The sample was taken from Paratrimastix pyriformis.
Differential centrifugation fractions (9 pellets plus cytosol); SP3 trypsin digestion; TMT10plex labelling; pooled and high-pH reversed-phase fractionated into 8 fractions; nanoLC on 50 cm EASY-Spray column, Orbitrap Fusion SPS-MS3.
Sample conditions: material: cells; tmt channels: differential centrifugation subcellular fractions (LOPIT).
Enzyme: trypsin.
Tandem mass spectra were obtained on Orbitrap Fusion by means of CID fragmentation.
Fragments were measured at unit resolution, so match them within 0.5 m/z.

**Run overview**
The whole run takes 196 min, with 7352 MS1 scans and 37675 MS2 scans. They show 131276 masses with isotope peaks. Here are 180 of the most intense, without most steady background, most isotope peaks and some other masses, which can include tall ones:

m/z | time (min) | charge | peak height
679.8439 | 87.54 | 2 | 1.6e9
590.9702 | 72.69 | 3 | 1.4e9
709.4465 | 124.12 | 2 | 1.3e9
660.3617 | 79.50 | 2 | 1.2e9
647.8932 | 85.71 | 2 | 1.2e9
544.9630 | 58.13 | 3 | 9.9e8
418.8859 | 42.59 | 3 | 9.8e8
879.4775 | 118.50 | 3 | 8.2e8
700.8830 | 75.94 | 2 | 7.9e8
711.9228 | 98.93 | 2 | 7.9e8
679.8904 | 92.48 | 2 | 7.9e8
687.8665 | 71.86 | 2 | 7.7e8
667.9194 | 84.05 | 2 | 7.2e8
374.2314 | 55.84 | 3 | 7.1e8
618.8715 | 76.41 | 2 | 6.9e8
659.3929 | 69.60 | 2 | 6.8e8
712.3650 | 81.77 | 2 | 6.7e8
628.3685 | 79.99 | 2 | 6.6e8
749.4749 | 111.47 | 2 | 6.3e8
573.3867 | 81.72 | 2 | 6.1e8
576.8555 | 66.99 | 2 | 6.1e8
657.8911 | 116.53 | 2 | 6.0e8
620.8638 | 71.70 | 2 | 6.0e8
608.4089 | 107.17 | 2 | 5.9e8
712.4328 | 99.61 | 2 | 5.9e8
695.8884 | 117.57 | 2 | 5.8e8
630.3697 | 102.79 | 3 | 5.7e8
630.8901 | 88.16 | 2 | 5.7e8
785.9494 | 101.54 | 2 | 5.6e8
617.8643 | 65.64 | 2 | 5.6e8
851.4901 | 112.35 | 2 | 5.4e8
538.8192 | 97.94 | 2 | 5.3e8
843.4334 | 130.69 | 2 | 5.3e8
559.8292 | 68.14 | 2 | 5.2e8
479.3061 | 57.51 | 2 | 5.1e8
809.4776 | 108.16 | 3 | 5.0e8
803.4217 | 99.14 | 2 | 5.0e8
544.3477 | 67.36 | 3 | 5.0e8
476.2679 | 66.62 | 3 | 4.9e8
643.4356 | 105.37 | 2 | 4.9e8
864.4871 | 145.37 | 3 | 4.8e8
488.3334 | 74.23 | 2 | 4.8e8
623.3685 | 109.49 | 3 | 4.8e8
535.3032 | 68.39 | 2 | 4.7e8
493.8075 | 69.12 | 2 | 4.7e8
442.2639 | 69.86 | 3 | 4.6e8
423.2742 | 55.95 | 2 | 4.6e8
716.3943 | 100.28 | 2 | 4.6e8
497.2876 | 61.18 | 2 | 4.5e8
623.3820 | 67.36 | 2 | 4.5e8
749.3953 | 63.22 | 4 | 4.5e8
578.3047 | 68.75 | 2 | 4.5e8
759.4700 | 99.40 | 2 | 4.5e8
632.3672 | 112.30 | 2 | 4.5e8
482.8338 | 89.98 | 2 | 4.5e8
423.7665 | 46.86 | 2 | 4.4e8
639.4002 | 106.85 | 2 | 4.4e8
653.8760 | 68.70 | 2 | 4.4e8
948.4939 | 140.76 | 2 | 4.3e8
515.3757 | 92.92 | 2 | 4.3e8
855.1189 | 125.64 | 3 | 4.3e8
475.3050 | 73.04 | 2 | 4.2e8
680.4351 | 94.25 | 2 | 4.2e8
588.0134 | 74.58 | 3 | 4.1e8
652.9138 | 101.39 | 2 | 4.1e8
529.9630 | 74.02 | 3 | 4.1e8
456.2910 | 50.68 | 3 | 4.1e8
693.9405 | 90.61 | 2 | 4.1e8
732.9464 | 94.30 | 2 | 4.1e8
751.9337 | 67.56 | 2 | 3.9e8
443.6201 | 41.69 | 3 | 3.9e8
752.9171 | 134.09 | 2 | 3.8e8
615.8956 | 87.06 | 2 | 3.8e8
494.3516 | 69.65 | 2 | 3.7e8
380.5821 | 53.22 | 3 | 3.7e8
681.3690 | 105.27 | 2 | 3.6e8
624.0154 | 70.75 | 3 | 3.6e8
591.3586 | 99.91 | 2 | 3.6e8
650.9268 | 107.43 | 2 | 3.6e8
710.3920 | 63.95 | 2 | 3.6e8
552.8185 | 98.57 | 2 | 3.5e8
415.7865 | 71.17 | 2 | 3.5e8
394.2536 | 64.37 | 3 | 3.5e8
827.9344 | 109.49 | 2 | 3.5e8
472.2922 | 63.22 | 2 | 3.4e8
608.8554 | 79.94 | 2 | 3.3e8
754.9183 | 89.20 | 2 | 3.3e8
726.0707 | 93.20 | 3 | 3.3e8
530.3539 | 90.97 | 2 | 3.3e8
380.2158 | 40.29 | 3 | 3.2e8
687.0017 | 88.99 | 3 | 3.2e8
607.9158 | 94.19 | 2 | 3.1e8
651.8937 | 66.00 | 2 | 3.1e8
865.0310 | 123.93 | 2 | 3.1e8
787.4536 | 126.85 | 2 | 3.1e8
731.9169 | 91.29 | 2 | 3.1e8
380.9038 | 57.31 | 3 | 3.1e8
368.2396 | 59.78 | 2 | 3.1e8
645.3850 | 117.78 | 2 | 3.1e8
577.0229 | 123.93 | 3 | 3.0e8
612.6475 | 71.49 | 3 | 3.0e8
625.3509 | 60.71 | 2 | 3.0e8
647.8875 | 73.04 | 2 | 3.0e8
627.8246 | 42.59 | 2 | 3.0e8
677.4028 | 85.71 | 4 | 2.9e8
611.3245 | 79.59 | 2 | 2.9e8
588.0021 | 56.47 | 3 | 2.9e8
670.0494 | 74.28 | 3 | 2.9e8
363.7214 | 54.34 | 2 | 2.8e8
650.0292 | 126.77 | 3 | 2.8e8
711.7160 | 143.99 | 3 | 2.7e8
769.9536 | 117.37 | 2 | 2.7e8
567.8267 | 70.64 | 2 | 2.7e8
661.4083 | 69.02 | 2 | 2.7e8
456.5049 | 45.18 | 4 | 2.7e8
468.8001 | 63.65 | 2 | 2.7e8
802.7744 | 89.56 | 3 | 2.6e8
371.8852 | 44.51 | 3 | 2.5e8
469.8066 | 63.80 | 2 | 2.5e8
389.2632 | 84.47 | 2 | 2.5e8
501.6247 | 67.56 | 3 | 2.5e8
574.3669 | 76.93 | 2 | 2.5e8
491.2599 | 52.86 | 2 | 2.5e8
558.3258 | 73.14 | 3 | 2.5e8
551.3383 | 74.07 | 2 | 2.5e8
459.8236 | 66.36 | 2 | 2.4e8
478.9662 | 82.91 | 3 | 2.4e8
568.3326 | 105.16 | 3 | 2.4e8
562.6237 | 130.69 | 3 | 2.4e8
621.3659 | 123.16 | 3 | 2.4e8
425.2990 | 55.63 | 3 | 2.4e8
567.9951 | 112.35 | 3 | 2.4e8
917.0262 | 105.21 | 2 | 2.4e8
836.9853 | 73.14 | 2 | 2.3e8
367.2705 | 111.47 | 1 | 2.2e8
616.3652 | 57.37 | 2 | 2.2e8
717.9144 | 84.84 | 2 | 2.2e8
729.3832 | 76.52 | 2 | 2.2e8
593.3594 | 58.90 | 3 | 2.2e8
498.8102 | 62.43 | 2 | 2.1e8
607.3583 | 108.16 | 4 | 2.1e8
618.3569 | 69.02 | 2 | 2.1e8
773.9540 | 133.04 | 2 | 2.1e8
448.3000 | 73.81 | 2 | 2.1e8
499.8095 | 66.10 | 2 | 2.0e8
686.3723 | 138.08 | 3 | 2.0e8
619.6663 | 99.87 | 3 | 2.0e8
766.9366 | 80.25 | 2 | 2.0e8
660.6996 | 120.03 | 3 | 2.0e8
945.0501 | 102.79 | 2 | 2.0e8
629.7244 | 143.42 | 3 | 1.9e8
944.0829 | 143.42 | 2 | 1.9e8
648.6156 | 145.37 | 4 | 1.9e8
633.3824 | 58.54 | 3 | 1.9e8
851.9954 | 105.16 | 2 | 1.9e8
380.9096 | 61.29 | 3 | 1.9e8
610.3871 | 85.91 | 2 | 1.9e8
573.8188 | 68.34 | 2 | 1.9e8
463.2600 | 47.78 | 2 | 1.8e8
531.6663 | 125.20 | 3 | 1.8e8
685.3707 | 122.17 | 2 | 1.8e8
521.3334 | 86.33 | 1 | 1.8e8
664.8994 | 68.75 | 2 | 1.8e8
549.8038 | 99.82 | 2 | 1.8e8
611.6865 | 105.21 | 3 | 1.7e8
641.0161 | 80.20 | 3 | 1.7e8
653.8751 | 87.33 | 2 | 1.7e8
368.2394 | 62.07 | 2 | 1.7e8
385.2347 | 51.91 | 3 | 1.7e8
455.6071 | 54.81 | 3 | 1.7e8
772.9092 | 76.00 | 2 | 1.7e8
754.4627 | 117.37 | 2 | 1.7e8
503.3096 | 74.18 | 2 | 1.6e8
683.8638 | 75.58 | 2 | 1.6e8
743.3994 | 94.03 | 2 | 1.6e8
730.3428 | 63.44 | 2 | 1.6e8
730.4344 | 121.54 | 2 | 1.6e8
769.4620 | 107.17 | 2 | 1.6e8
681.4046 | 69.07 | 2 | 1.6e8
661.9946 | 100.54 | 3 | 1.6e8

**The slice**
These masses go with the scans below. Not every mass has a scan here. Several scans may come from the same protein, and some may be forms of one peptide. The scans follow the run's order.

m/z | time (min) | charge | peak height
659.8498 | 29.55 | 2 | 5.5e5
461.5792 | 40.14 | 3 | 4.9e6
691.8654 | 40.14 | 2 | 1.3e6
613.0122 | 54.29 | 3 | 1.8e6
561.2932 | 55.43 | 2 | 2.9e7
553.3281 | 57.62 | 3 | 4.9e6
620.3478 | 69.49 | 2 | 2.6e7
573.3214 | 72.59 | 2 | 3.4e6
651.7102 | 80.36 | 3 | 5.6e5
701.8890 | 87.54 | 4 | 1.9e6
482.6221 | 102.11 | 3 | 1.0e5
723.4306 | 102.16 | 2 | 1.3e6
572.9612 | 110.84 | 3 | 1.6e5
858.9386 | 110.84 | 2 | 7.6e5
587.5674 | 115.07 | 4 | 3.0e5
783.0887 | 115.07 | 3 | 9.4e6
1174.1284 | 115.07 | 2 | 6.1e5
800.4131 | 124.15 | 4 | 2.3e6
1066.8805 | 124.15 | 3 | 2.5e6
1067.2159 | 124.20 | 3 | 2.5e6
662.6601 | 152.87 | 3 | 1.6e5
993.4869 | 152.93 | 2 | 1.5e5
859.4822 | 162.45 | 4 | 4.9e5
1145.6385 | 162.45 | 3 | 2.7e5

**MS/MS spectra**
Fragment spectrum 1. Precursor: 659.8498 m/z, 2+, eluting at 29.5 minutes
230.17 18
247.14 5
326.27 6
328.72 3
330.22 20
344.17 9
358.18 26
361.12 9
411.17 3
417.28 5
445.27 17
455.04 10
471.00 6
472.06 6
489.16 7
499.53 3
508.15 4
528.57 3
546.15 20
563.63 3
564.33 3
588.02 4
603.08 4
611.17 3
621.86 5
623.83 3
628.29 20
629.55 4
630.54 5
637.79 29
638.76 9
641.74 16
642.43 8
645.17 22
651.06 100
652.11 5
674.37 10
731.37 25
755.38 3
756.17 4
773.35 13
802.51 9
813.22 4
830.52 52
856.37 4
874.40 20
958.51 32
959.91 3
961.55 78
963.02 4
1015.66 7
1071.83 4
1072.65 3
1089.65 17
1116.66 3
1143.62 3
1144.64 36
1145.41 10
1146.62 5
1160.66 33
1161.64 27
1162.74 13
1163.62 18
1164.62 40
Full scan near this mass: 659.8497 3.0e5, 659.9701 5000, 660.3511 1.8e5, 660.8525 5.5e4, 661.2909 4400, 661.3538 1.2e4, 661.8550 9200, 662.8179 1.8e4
Best match: (tmt)-QSTQGVQGER
Certainty: very high, 99%
From: Reticulon-like protein (PAPYR_1995, A0ABQ8UQI9)
Assigned peaks: a1 330.22 | y3-NH3 344.17 | b1 358.18 | y3 361.12 | a2 417.28 | b2 445.27 | y4 489.16 | b3 546.15 | y6-NH3 628.29 | p-H2O++ 651.06 | b4 674.37 | b5 731.37 | y7-H2O 755.38 | y7 773.35 | b6 830.52 | y8-H2O 856.37 | y8 874.40 | b7 958.51 | y9 961.55 | b8 1015.66 | a9 1116.66 | b9 1144.64

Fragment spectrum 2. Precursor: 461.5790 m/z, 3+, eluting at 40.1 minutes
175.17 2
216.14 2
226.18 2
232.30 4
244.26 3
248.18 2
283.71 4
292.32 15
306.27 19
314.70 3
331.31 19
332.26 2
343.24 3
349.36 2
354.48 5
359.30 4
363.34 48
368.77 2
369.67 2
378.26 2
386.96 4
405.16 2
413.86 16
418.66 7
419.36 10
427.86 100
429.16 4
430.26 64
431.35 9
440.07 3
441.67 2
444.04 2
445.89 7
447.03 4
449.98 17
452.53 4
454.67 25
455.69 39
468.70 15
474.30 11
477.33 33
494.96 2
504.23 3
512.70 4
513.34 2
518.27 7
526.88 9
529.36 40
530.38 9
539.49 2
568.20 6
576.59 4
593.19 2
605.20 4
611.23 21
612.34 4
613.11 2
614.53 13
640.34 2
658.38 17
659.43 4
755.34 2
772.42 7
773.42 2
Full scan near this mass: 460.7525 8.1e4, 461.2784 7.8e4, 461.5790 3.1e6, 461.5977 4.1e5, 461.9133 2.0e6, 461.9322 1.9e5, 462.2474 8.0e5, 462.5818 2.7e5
Best match: (tmt)-EDHNEVVVGR
Certainty: very high, 99%
From: Ribosome biogenesis protein NSA1 (PAPYR_8257, A0ABQ8UCK6)
Assigned peaks: y1 175.17 | b3++ 306.27 | y3 or a1 331.31 | b1 359.30 | b4++ 363.34 | b5++ 427.86 | y4 430.26 | y4 isotope 431.35 | b6-NH3++ or b6-H2O++ 468.70 | b2 474.30 | b6++ 477.33 | b7++ 526.88 | y5 529.36 | y5 isotope 530.38 | b3 611.23 | b3 isotope 612.34 | y6 658.38 | y6 isotope 659.43 | y7 772.42 | y7 isotope 773.42

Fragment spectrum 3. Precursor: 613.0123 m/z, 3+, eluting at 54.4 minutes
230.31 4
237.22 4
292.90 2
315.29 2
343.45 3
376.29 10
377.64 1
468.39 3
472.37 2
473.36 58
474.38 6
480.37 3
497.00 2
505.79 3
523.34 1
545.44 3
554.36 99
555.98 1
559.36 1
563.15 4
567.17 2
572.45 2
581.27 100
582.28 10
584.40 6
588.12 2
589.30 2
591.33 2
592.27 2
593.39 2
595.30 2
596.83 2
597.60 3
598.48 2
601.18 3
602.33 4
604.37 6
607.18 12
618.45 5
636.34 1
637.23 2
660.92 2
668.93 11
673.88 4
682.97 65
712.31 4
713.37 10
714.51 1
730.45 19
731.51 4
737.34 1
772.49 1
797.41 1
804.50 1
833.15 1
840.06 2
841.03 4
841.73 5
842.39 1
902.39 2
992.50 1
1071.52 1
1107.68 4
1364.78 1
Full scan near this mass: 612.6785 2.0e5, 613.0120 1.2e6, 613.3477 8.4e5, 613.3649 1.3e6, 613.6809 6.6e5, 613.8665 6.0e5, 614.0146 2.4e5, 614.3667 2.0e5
Best match: (tmt)-RVVSTYGDQEPK(tmt)
Certainty: very high, 99%
From: Ribosome biogenesis protein NSA1 (PAPYR_8257, A0ABQ8UCK6)
Assigned peaks: y2++ 237.22 | y1 376.29 | y2 473.36 | y2 isotope 474.38 | b7++ 497.00 | b8-H2O++ 545.44 | b8++ 554.36 | y3 602.33 | p-H2O+++ 607.18 | b10-H2O++ 673.88 | b10++ 682.97 | y4-NH3 713.37 | y4-NH3 isotope 714.51 | y4 730.45 | b8 1107.68

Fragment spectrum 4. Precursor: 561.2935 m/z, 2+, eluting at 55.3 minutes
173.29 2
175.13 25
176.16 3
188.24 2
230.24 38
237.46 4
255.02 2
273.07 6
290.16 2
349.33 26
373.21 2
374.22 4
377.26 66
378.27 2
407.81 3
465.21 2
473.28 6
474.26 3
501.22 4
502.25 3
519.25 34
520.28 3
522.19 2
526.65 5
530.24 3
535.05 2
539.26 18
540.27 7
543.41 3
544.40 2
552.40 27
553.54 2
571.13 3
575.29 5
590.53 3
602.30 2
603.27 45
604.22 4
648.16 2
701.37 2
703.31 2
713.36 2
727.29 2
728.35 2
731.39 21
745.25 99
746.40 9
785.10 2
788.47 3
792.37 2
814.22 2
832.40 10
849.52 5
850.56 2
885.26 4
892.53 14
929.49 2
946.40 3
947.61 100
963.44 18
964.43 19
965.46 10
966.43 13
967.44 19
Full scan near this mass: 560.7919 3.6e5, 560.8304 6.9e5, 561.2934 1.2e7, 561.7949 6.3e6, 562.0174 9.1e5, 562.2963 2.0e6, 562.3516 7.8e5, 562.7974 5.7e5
Best match: (tmt)-FPEQTDR
Certainty: very high, 99%
From: Reticulon-like protein (PAPYR_1995, A0ABQ8UQI9)
Assigned peaks: y1 175.13 | y2-NH3 273.07 | y2 290.16 | a1 349.33 | y3-NH3 374.22 | b1 377.26 | b1 isotope 378.27 | y4-H2O 501.22 | y4 519.25 | y4 isotope 520.28 | p-H2O++ 552.40 | a3 575.29 | b3 603.27 | b3 isotope 604.22 | b4-H2O 713.36 | y6-H2O 727.29 | b4 731.39 | y6 745.25 | y6 isotope 746.40 | b5 832.40 | b6-H2O 929.49 | b6 947.61

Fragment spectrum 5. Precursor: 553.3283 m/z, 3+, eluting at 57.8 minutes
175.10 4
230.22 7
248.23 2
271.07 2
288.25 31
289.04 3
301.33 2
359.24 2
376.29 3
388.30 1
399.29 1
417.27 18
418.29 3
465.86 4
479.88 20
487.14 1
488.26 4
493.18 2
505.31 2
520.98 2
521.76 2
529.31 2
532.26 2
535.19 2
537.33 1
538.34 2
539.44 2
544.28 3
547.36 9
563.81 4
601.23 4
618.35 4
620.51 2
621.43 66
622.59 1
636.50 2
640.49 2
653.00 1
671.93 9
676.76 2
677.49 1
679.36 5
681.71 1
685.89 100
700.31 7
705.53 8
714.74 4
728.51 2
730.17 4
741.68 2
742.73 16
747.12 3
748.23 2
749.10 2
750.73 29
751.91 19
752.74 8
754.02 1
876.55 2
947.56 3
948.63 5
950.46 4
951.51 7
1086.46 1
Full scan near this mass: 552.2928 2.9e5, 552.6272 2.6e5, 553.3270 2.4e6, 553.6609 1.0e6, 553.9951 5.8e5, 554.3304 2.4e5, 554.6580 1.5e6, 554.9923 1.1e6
Best match: (tmt)-ASVNK(tmt)PADELR
Certainty: very high, 99%
From: Cilia- and flagella-associated protein 44 (PAPYR_294, A0ABQ8UVC0)
Assigned peaks: y1 175.10 | y2 288.25 | y3 417.27 | y3 isotope 418.29 | b5++ 479.88 | y7++ 529.31 | y4 532.26 | p-H2O+++ 547.36 | b7++ 563.81 | b4 601.23 | b8++ 621.43 | y10++ 679.36 | b9++ 685.89 | y6 700.31 | b10++ 742.73

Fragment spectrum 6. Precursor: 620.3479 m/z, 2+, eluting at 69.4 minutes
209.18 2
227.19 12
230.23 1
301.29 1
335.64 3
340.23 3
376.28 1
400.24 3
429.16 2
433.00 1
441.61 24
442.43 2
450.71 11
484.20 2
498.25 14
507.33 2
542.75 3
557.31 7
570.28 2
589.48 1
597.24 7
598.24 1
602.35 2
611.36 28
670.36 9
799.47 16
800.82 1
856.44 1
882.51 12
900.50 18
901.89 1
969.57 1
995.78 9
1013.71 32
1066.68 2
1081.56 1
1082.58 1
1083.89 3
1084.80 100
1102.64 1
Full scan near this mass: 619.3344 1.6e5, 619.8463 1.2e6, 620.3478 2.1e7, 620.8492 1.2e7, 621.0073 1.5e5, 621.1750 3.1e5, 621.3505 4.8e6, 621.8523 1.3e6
Best match: (tmt)-AQQIETLAH
Certainty: very high, 99%
From: Reticulon-like protein (PAPYR_1995, A0ABQ8UQI9)
Assigned peaks: y2-H2O 209.18 | y2 227.19 | y3 340.23 | b3 557.31 | y5 570.28 | p-H2O++ 611.36 | b4 670.36 | b5 799.47 | b6-H2O 882.51 | b6 900.50 | b7 1013.71 | b8-H2O 1066.68 | b8 1084.80

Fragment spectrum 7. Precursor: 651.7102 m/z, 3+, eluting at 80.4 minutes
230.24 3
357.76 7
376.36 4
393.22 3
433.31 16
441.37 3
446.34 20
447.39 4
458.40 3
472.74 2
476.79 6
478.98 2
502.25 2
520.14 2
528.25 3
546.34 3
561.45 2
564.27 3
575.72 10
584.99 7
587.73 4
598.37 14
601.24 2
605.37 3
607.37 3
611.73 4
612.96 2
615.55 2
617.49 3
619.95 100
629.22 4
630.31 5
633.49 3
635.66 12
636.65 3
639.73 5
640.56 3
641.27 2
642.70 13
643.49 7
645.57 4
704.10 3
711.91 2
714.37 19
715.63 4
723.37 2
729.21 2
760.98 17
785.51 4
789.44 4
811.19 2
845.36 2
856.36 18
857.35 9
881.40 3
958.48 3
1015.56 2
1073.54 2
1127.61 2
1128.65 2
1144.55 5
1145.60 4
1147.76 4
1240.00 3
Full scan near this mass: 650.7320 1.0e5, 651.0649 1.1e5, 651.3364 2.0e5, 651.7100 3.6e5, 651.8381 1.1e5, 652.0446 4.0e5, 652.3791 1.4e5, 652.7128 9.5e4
Best match: (tmt)-AAAAAPQAASEAPAIGK(tmt)
Certainty: very high, 99%
From: Ribosome biogenesis protein NSA1 (PAPYR_8257, A0ABQ8UCK6)
Assigned peaks: y1 376.36 | y2 433.31 | b8++ 441.37 | b9++ 476.79 | y3 546.34 | b11-H2O++ 575.72 | b11++ 584.99 | y4 617.49 | b12++ 619.95 | y5 714.37 | b15++ 760.98 | y6 785.51 | b16++ 789.44 | b8 881.40

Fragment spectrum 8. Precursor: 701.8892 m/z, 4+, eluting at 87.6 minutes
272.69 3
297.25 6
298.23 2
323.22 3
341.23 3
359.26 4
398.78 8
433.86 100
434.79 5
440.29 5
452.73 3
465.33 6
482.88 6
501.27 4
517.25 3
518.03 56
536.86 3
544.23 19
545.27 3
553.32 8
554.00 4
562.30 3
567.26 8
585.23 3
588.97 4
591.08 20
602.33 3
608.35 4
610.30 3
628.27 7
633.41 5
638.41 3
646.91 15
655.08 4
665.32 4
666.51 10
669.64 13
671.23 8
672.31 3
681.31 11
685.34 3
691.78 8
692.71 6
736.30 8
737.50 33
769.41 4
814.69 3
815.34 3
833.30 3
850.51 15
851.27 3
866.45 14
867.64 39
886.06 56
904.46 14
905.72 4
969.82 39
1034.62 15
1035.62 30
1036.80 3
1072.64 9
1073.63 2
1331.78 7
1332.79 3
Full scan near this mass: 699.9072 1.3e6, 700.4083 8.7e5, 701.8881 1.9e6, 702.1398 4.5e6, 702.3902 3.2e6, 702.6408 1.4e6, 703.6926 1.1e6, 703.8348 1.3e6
Best match: (tmt)-EPATAPAPAPAQPEAAAPAPPQPAK(tmt)
Certainty: very high, 99%
From: Ribosome biogenesis protein NSA1 (PAPYR_8257, A0ABQ8UCK6)
Assigned peaks: y3++ 272.69 | y6++ 433.86 | y8++ 518.03 | y3 544.23 | y3 isotope 545.27 | y9++ 553.32 | b4-H2O 610.30 | b4 628.27 | b12++ 666.51 | b5-H2O 681.31 | y13++ 737.50 | y5 769.41 | b16++ 850.51 | y6 866.45 | b7 867.64 | y18++ or b19++ 969.82 | y8 1034.62 | b9 1035.62 | b9 isotope 1036.80 | b12 1331.78 | b12 isotope 1332.79

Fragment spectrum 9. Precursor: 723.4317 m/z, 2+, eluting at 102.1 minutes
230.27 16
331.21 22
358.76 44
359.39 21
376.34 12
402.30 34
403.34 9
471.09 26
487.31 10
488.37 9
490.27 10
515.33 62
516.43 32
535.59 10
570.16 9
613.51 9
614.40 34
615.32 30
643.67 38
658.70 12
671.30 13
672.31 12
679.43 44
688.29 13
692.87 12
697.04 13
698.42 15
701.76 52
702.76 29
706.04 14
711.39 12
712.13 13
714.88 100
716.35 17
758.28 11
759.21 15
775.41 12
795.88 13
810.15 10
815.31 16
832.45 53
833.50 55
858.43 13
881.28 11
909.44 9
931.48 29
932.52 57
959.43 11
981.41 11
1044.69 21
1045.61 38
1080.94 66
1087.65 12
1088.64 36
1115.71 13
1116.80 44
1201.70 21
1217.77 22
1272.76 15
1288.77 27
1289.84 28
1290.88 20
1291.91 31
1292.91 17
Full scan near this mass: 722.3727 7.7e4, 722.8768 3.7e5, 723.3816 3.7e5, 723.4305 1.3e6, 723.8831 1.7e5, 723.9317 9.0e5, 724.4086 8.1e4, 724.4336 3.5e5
Best match: (tmt)-TALVGSVTELAR
Certainty: very high, 99%
From: Cilia- and flagella-associated protein 44 (PAPYR_294, A0ABQ8UVC0)
Assigned peaks: b1 331.21 | b2 402.30 | b2 isotope 403.34 | a3 487.31 | b3 515.33 | b4 614.40 | b5 or y6-NH3 671.30 | y6 688.29 | p-H2O++ 714.88 | y7 775.41 | y8 832.45 | y9 931.48 | y10 1044.69 | b9 1087.65 | y11 1115.71

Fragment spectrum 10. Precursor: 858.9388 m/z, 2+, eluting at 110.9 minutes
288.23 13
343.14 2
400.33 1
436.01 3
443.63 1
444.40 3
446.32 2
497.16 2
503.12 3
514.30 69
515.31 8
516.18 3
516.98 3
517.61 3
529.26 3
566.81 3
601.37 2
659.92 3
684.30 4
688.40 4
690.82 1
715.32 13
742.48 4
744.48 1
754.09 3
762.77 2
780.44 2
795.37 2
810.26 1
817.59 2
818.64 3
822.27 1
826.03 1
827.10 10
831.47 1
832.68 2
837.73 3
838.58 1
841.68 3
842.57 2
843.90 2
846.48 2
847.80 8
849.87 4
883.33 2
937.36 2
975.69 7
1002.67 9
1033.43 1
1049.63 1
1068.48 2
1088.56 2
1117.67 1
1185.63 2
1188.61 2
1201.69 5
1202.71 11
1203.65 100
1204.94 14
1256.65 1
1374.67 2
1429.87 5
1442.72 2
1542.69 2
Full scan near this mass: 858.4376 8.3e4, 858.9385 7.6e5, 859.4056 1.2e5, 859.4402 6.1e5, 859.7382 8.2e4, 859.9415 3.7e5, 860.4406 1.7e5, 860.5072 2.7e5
Best match: (tmt)-LGEADMEIDPEIR
Certainty: very high, 99%
From: Cilia- and flagella-associated protein 44 (PAPYR_294, A0ABQ8UVC0)
Assigned peaks: y2 288.23 | b1 343.14 | y4 514.30 | y4 isotope 515.31 | b3 529.26 | b5 715.32 | y6 742.48 | a6 818.64 | b6 846.48 | b7 975.69 | y8 1002.67 | b8 1088.56 | y10 1188.61 | b9 1203.65 | y12 1374.67 | b11 1429.87

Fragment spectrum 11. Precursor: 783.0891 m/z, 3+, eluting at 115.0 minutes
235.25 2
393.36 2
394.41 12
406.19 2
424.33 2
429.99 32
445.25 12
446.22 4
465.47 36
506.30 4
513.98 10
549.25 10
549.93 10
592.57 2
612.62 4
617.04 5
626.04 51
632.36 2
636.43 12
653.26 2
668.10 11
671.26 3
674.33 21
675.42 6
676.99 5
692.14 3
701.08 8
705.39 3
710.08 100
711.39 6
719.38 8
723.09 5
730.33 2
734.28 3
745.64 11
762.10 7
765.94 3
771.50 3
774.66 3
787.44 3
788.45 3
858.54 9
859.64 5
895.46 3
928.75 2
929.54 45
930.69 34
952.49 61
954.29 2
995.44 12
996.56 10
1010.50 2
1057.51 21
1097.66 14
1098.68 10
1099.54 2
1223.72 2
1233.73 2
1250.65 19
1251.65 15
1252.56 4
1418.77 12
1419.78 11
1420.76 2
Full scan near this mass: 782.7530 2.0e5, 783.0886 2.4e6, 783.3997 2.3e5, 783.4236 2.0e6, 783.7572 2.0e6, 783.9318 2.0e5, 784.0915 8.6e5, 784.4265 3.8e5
Best match: (tmt)-YIPALAAPAPSAPAHSGTPISE
Certainty: high, 90%
From: Reticulon-like protein (PAPYR_1995, A0ABQ8UQI9)
Assigned peaks: b5++ 394.41 | b6++ 429.99 | y4 445.25 | y4 isotope 446.22 | b7++ 465.47 | b2 506.30 | b8++ 513.98 | b9++ 549.25 | y13++ 626.04 | b11-H2O++ 632.36 | b12-H2O++ 668.10 | b4 674.33 | b4 isotope 675.42 | b12++ 676.99 | y15-H2O++ 701.08 | y15++ 710.08 | y16++ 745.64 | b5 787.44 | b6 858.54 | b6 isotope 859.64 | b7 929.54 | b7 isotope 930.69 | b18++ 952.49 | y10 995.44 | b20++ 1057.51 | b9 1097.66 | b9 isotope 1098.68 | y13 1250.65 | y13 isotope 1251.65 | y15 1418.77 | y15 isotope 1419.78

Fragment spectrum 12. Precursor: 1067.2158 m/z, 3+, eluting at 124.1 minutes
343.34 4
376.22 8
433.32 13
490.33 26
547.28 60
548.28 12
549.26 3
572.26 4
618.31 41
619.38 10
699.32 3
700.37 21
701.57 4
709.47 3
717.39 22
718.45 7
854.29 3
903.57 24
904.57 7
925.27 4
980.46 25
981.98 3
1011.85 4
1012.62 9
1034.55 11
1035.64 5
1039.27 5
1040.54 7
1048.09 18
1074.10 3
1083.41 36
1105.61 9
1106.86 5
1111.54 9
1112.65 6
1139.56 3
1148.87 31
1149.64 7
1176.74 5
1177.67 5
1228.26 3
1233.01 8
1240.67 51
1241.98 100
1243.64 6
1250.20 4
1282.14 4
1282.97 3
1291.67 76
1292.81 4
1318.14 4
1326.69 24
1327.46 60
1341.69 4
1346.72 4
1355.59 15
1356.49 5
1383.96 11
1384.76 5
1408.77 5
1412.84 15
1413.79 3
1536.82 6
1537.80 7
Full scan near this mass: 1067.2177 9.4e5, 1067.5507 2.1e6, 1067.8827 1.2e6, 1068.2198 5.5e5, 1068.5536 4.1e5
Best match: (tmt)-IGTAQPDQAEPAQ(deam)GTAQEAAMWVAGGGK(tmt)
Certainty: low, 45%
Could also be: (tmt)-IGTAQPDQAEPAQGTAQ(deam)EAAMWVAGGGK(tmt) (low, 40%)
From: Ribosome biogenesis protein NSA1 (PAPYR_8257, A0ABQ8UCK6)
Assigned peaks for the first candidate: b1 343.34 | y1 376.22 | y2 433.32 | y3 490.33 | y4 547.28 | y4 isotope 548.28 | b4 572.26 | y5 618.31 | y5 isotope 619.38 | y6-H2O 699.32 | b5 700.37 | b5 isotope 701.57 | y6 717.39 | y6 isotope 718.45 | y7 903.57 | y7 isotope 904.57 | y18++ 980.46 | b18++ 1012.62 | y8 1034.55 | y8 isotope 1035.64 | b8 1040.54 | b19++ 1048.09 | b20++ 1083.41 | y9 1105.61 | b9 1111.54 | b9 isotope 1112.65 | b21++ 1148.87 | y10 1176.74 | y10 isotope 1177.67 | b10 1240.67 | b22++ 1241.98 | b23++ 1291.67 | b24-H2O++ 1318.14 | b24++ 1327.46 | b25-H2O++ 1346.72 | b25++ 1355.59 | b26++ 1383.96 | b12 1408.77 | b27++ 1412.84 | b13 1537.80

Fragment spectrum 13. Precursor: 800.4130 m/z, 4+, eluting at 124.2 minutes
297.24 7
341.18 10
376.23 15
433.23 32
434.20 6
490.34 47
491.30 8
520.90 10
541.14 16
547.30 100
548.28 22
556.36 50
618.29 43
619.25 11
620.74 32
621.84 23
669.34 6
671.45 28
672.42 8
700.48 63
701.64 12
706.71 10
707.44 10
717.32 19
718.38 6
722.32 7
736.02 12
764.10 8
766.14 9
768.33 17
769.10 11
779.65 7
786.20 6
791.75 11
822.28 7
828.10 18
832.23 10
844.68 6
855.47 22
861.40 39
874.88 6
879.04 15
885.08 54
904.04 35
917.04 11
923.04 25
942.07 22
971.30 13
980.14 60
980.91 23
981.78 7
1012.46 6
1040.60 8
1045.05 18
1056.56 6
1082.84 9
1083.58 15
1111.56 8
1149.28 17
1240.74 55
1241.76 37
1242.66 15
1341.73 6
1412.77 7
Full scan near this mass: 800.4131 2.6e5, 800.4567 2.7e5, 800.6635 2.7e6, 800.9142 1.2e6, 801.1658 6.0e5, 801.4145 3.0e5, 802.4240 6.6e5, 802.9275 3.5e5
Best match: (tmt)-IGTAQPDQAEPAQGTAQEAAMWVAGGGK(tmt)
Certainty: high, 90%
From: Ribosome biogenesis protein NSA1 (PAPYR_8257, A0ABQ8UCK6)
Assigned peaks: y1 376.23 | y2 433.23 | y2 isotope 434.20 | y3 490.34 | y3 isotope 491.30 | b8++ 520.90 | y4 547.30 | y4 isotope 548.28 | b9++ 556.36 | y5 618.29 | y5 isotope 619.25 | b10++ 620.74 | b11++ 669.34 | b5 700.48 | b5 isotope 701.64 | y6 717.32 | y6 isotope 718.38 | y15++ 832.23 | y18++ 980.14 | b8 1040.60 | b20++ 1082.84 | b9 1111.56 | b10 1240.74

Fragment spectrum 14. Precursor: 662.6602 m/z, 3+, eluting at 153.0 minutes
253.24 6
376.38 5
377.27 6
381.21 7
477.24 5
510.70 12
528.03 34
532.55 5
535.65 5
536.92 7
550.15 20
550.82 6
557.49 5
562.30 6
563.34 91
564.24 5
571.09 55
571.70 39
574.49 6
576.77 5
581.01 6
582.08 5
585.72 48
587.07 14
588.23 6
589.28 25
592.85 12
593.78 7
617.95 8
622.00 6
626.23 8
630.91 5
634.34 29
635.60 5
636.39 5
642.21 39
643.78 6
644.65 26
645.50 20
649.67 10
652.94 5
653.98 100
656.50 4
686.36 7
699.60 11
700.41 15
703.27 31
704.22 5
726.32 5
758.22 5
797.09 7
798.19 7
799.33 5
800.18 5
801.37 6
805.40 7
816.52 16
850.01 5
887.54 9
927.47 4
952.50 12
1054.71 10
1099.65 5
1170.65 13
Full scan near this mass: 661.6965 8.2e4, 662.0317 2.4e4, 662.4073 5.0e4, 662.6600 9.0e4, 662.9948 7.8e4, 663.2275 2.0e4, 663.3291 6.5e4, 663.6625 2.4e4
Best match: (tmt)-ISMEDFFAINPDMAR
Certainty: very high, 99%
From: HECT-type E3 ubiquitin transferase (PAPYR_6390, A0ABQ8UFD8)
Assigned peaks: y3 377.27 | b7++ 550.15 | b8++ 585.72 | y5 589.28 | b9++ 642.21 | y6-NH3 686.36 | b10++ 699.60 | y6 703.27 | y6 isotope 704.22 | b5 805.40 | y7 816.52 | y8 887.54 | b6 952.50 | b7 1099.65 | b8 1170.65

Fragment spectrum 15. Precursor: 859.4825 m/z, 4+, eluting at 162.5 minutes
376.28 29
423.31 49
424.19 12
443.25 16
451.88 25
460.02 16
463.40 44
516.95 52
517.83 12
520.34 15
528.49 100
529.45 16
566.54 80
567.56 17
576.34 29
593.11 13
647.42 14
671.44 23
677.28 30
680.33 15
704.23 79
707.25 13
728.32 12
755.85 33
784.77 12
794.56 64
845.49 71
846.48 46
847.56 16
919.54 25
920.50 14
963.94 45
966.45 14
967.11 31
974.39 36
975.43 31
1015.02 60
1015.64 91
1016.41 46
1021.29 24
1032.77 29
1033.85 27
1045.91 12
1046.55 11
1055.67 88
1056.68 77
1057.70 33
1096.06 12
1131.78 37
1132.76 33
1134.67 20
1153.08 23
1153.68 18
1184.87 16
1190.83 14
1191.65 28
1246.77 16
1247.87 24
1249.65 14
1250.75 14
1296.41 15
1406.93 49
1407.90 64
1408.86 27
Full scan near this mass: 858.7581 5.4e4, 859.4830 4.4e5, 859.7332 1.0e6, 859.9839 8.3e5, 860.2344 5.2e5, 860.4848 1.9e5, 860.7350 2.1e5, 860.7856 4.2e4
Best match: (tmt)-QFLSTLLVDC(cam)PPEPVPAASGAPLPTALSK(tmt)
Certainty: very high, 99%
From: Ribosome biogenesis protein NSA1 (PAPYR_8257, A0ABQ8UCK6)
Assigned peaks: y1 376.28 | y6++ 423.31 | y2 463.40 | y8++ 528.49 | y3 576.34 | y4 647.42 | y12++ 671.44 | y13++ 707.25 | y14++ 755.85 | y6 845.49 | y6 isotope 846.48 | b6 919.54 | b6 isotope 920.50 | b15++ 963.94 | y18++ 966.45 | y19++ 1015.02 | b7 1032.77 | y8 1055.67 | b8 1131.78 | b8 isotope 1132.76 | y21++ 1153.08 | b21++ 1190.83 | b9 1246.77 | b10 1406.93

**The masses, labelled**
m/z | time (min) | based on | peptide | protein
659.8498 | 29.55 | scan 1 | (tmt)-QSTQGVQGER | Reticulon-like protein (A0ABQ8UQI9)
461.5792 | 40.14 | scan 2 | (tmt)-EDHNEVVVGR | Ribosome biogenesis protein NSA1 (A0ABQ8UCK6)
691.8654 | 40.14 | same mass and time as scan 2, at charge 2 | (tmt)-EDHNEVVVGR | Ribosome biogenesis protein NSA1 (A0ABQ8UCK6)
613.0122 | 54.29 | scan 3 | (tmt)-RVVSTYGDQEPK(tmt) | Ribosome biogenesis protein NSA1 (A0ABQ8UCK6)
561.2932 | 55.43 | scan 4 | (tmt)-FPEQTDR | Reticulon-like protein (A0ABQ8UQI9)
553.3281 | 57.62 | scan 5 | (tmt)-ASVNK(tmt)PADELR | Cilia- and flagella-associated protein 44 (A0ABQ8UVC0)
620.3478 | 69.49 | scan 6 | (tmt)-AQQIETLAH | Reticulon-like protein (A0ABQ8UQI9)
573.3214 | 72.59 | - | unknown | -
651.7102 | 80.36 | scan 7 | (tmt)-AAAAAPQAASEAPAIGK(tmt) | Ribosome biogenesis protein NSA1 (A0ABQ8UCK6)
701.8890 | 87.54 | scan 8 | (tmt)-EPATAPAPAPAQPEAAAPAPPQPAK(tmt) | Ribosome biogenesis protein NSA1 (A0ABQ8UCK6)
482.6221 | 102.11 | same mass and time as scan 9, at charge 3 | (tmt)-TALVGSVTELAR | Cilia- and flagella-associated protein 44 (A0ABQ8UVC0)
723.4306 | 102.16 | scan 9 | (tmt)-TALVGSVTELAR | Cilia- and flagella-associated protein 44 (A0ABQ8UVC0)
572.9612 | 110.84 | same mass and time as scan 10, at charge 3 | (tmt)-LGEADMEIDPEIR | Cilia- and flagella-associated protein 44 (A0ABQ8UVC0)
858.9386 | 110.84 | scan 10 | (tmt)-LGEADMEIDPEIR | Cilia- and flagella-associated protein 44 (A0ABQ8UVC0)
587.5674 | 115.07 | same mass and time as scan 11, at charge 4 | (tmt)-YIPALAAPAPSAPAHSGTPISE | Reticulon-like protein (A0ABQ8UQI9)
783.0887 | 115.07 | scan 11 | (tmt)-YIPALAAPAPSAPAHSGTPISE | Reticulon-like protein (A0ABQ8UQI9)
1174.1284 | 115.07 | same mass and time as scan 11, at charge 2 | (tmt)-YIPALAAPAPSAPAHSGTPISE | Reticulon-like protein (A0ABQ8UQI9)
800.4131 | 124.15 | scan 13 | (tmt)-IGTAQPDQAEPAQGTAQEAAMWVAGGGK(tmt) | Ribosome biogenesis protein NSA1 (A0ABQ8UCK6)
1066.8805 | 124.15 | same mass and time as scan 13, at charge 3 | (tmt)-IGTAQPDQAEPAQGTAQEAAMWVAGGGK(tmt) | Ribosome biogenesis protein NSA1 (A0ABQ8UCK6)
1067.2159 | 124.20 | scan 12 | (tmt)-IGTAQPDQAEPAQ(deam)GTAQEAAMWVAGGGK(tmt) (uncertain) | Ribosome biogenesis protein NSA1 (A0ABQ8UCK6)
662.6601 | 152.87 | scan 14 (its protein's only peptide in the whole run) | (tmt)-ISMEDFFAINPDMAR | HECT-type E3 ubiquitin transferase (A0ABQ8UFD8) (rests on one peptide)
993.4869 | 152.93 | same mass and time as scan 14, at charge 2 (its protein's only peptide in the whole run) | (tmt)-ISMEDFFAINPDMAR | HECT-type E3 ubiquitin transferase (A0ABQ8UFD8) (rests on one peptide)
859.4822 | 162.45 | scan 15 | (tmt)-QFLSTLLVDC(cam)PPEPVPAASGAPLPTALSK(tmt) | Ribosome biogenesis protein NSA1 (A0ABQ8UCK6)
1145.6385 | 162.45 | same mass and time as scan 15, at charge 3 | (tmt)-QFLSTLLVDC(cam)PPEPVPAASGAPLPTALSK(tmt) | Ribosome biogenesis protein NSA1 (A0ABQ8UCK6)

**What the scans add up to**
- Scans 1, 4, 6 and 11: 4 peptides of Reticulon-like protein (PAPYR_1995, A0ABQ8UQI9). These scans cover residues 124-142, 214-220 and 250-271 of its 271 residues.
- Scans 2, 3, 7, 8, 12, 13 and 15: 6 peptides of Ribosome biogenesis protein NSA1 (PAPYR_8257, A0ABQ8UCK6). These scans cover residues 56-67, 78-87, 192-219, 408-436, 576-600 and 611-627 of its 790 residues.
- Scans 5, 9 and 10: 3 peptides of Cilia- and flagella-associated protein 44 (PAPYR_294, A0ABQ8UVC0). These scans cover residues 1939-1951, 2517-2528 and 2940-2950 of its 3210 residues.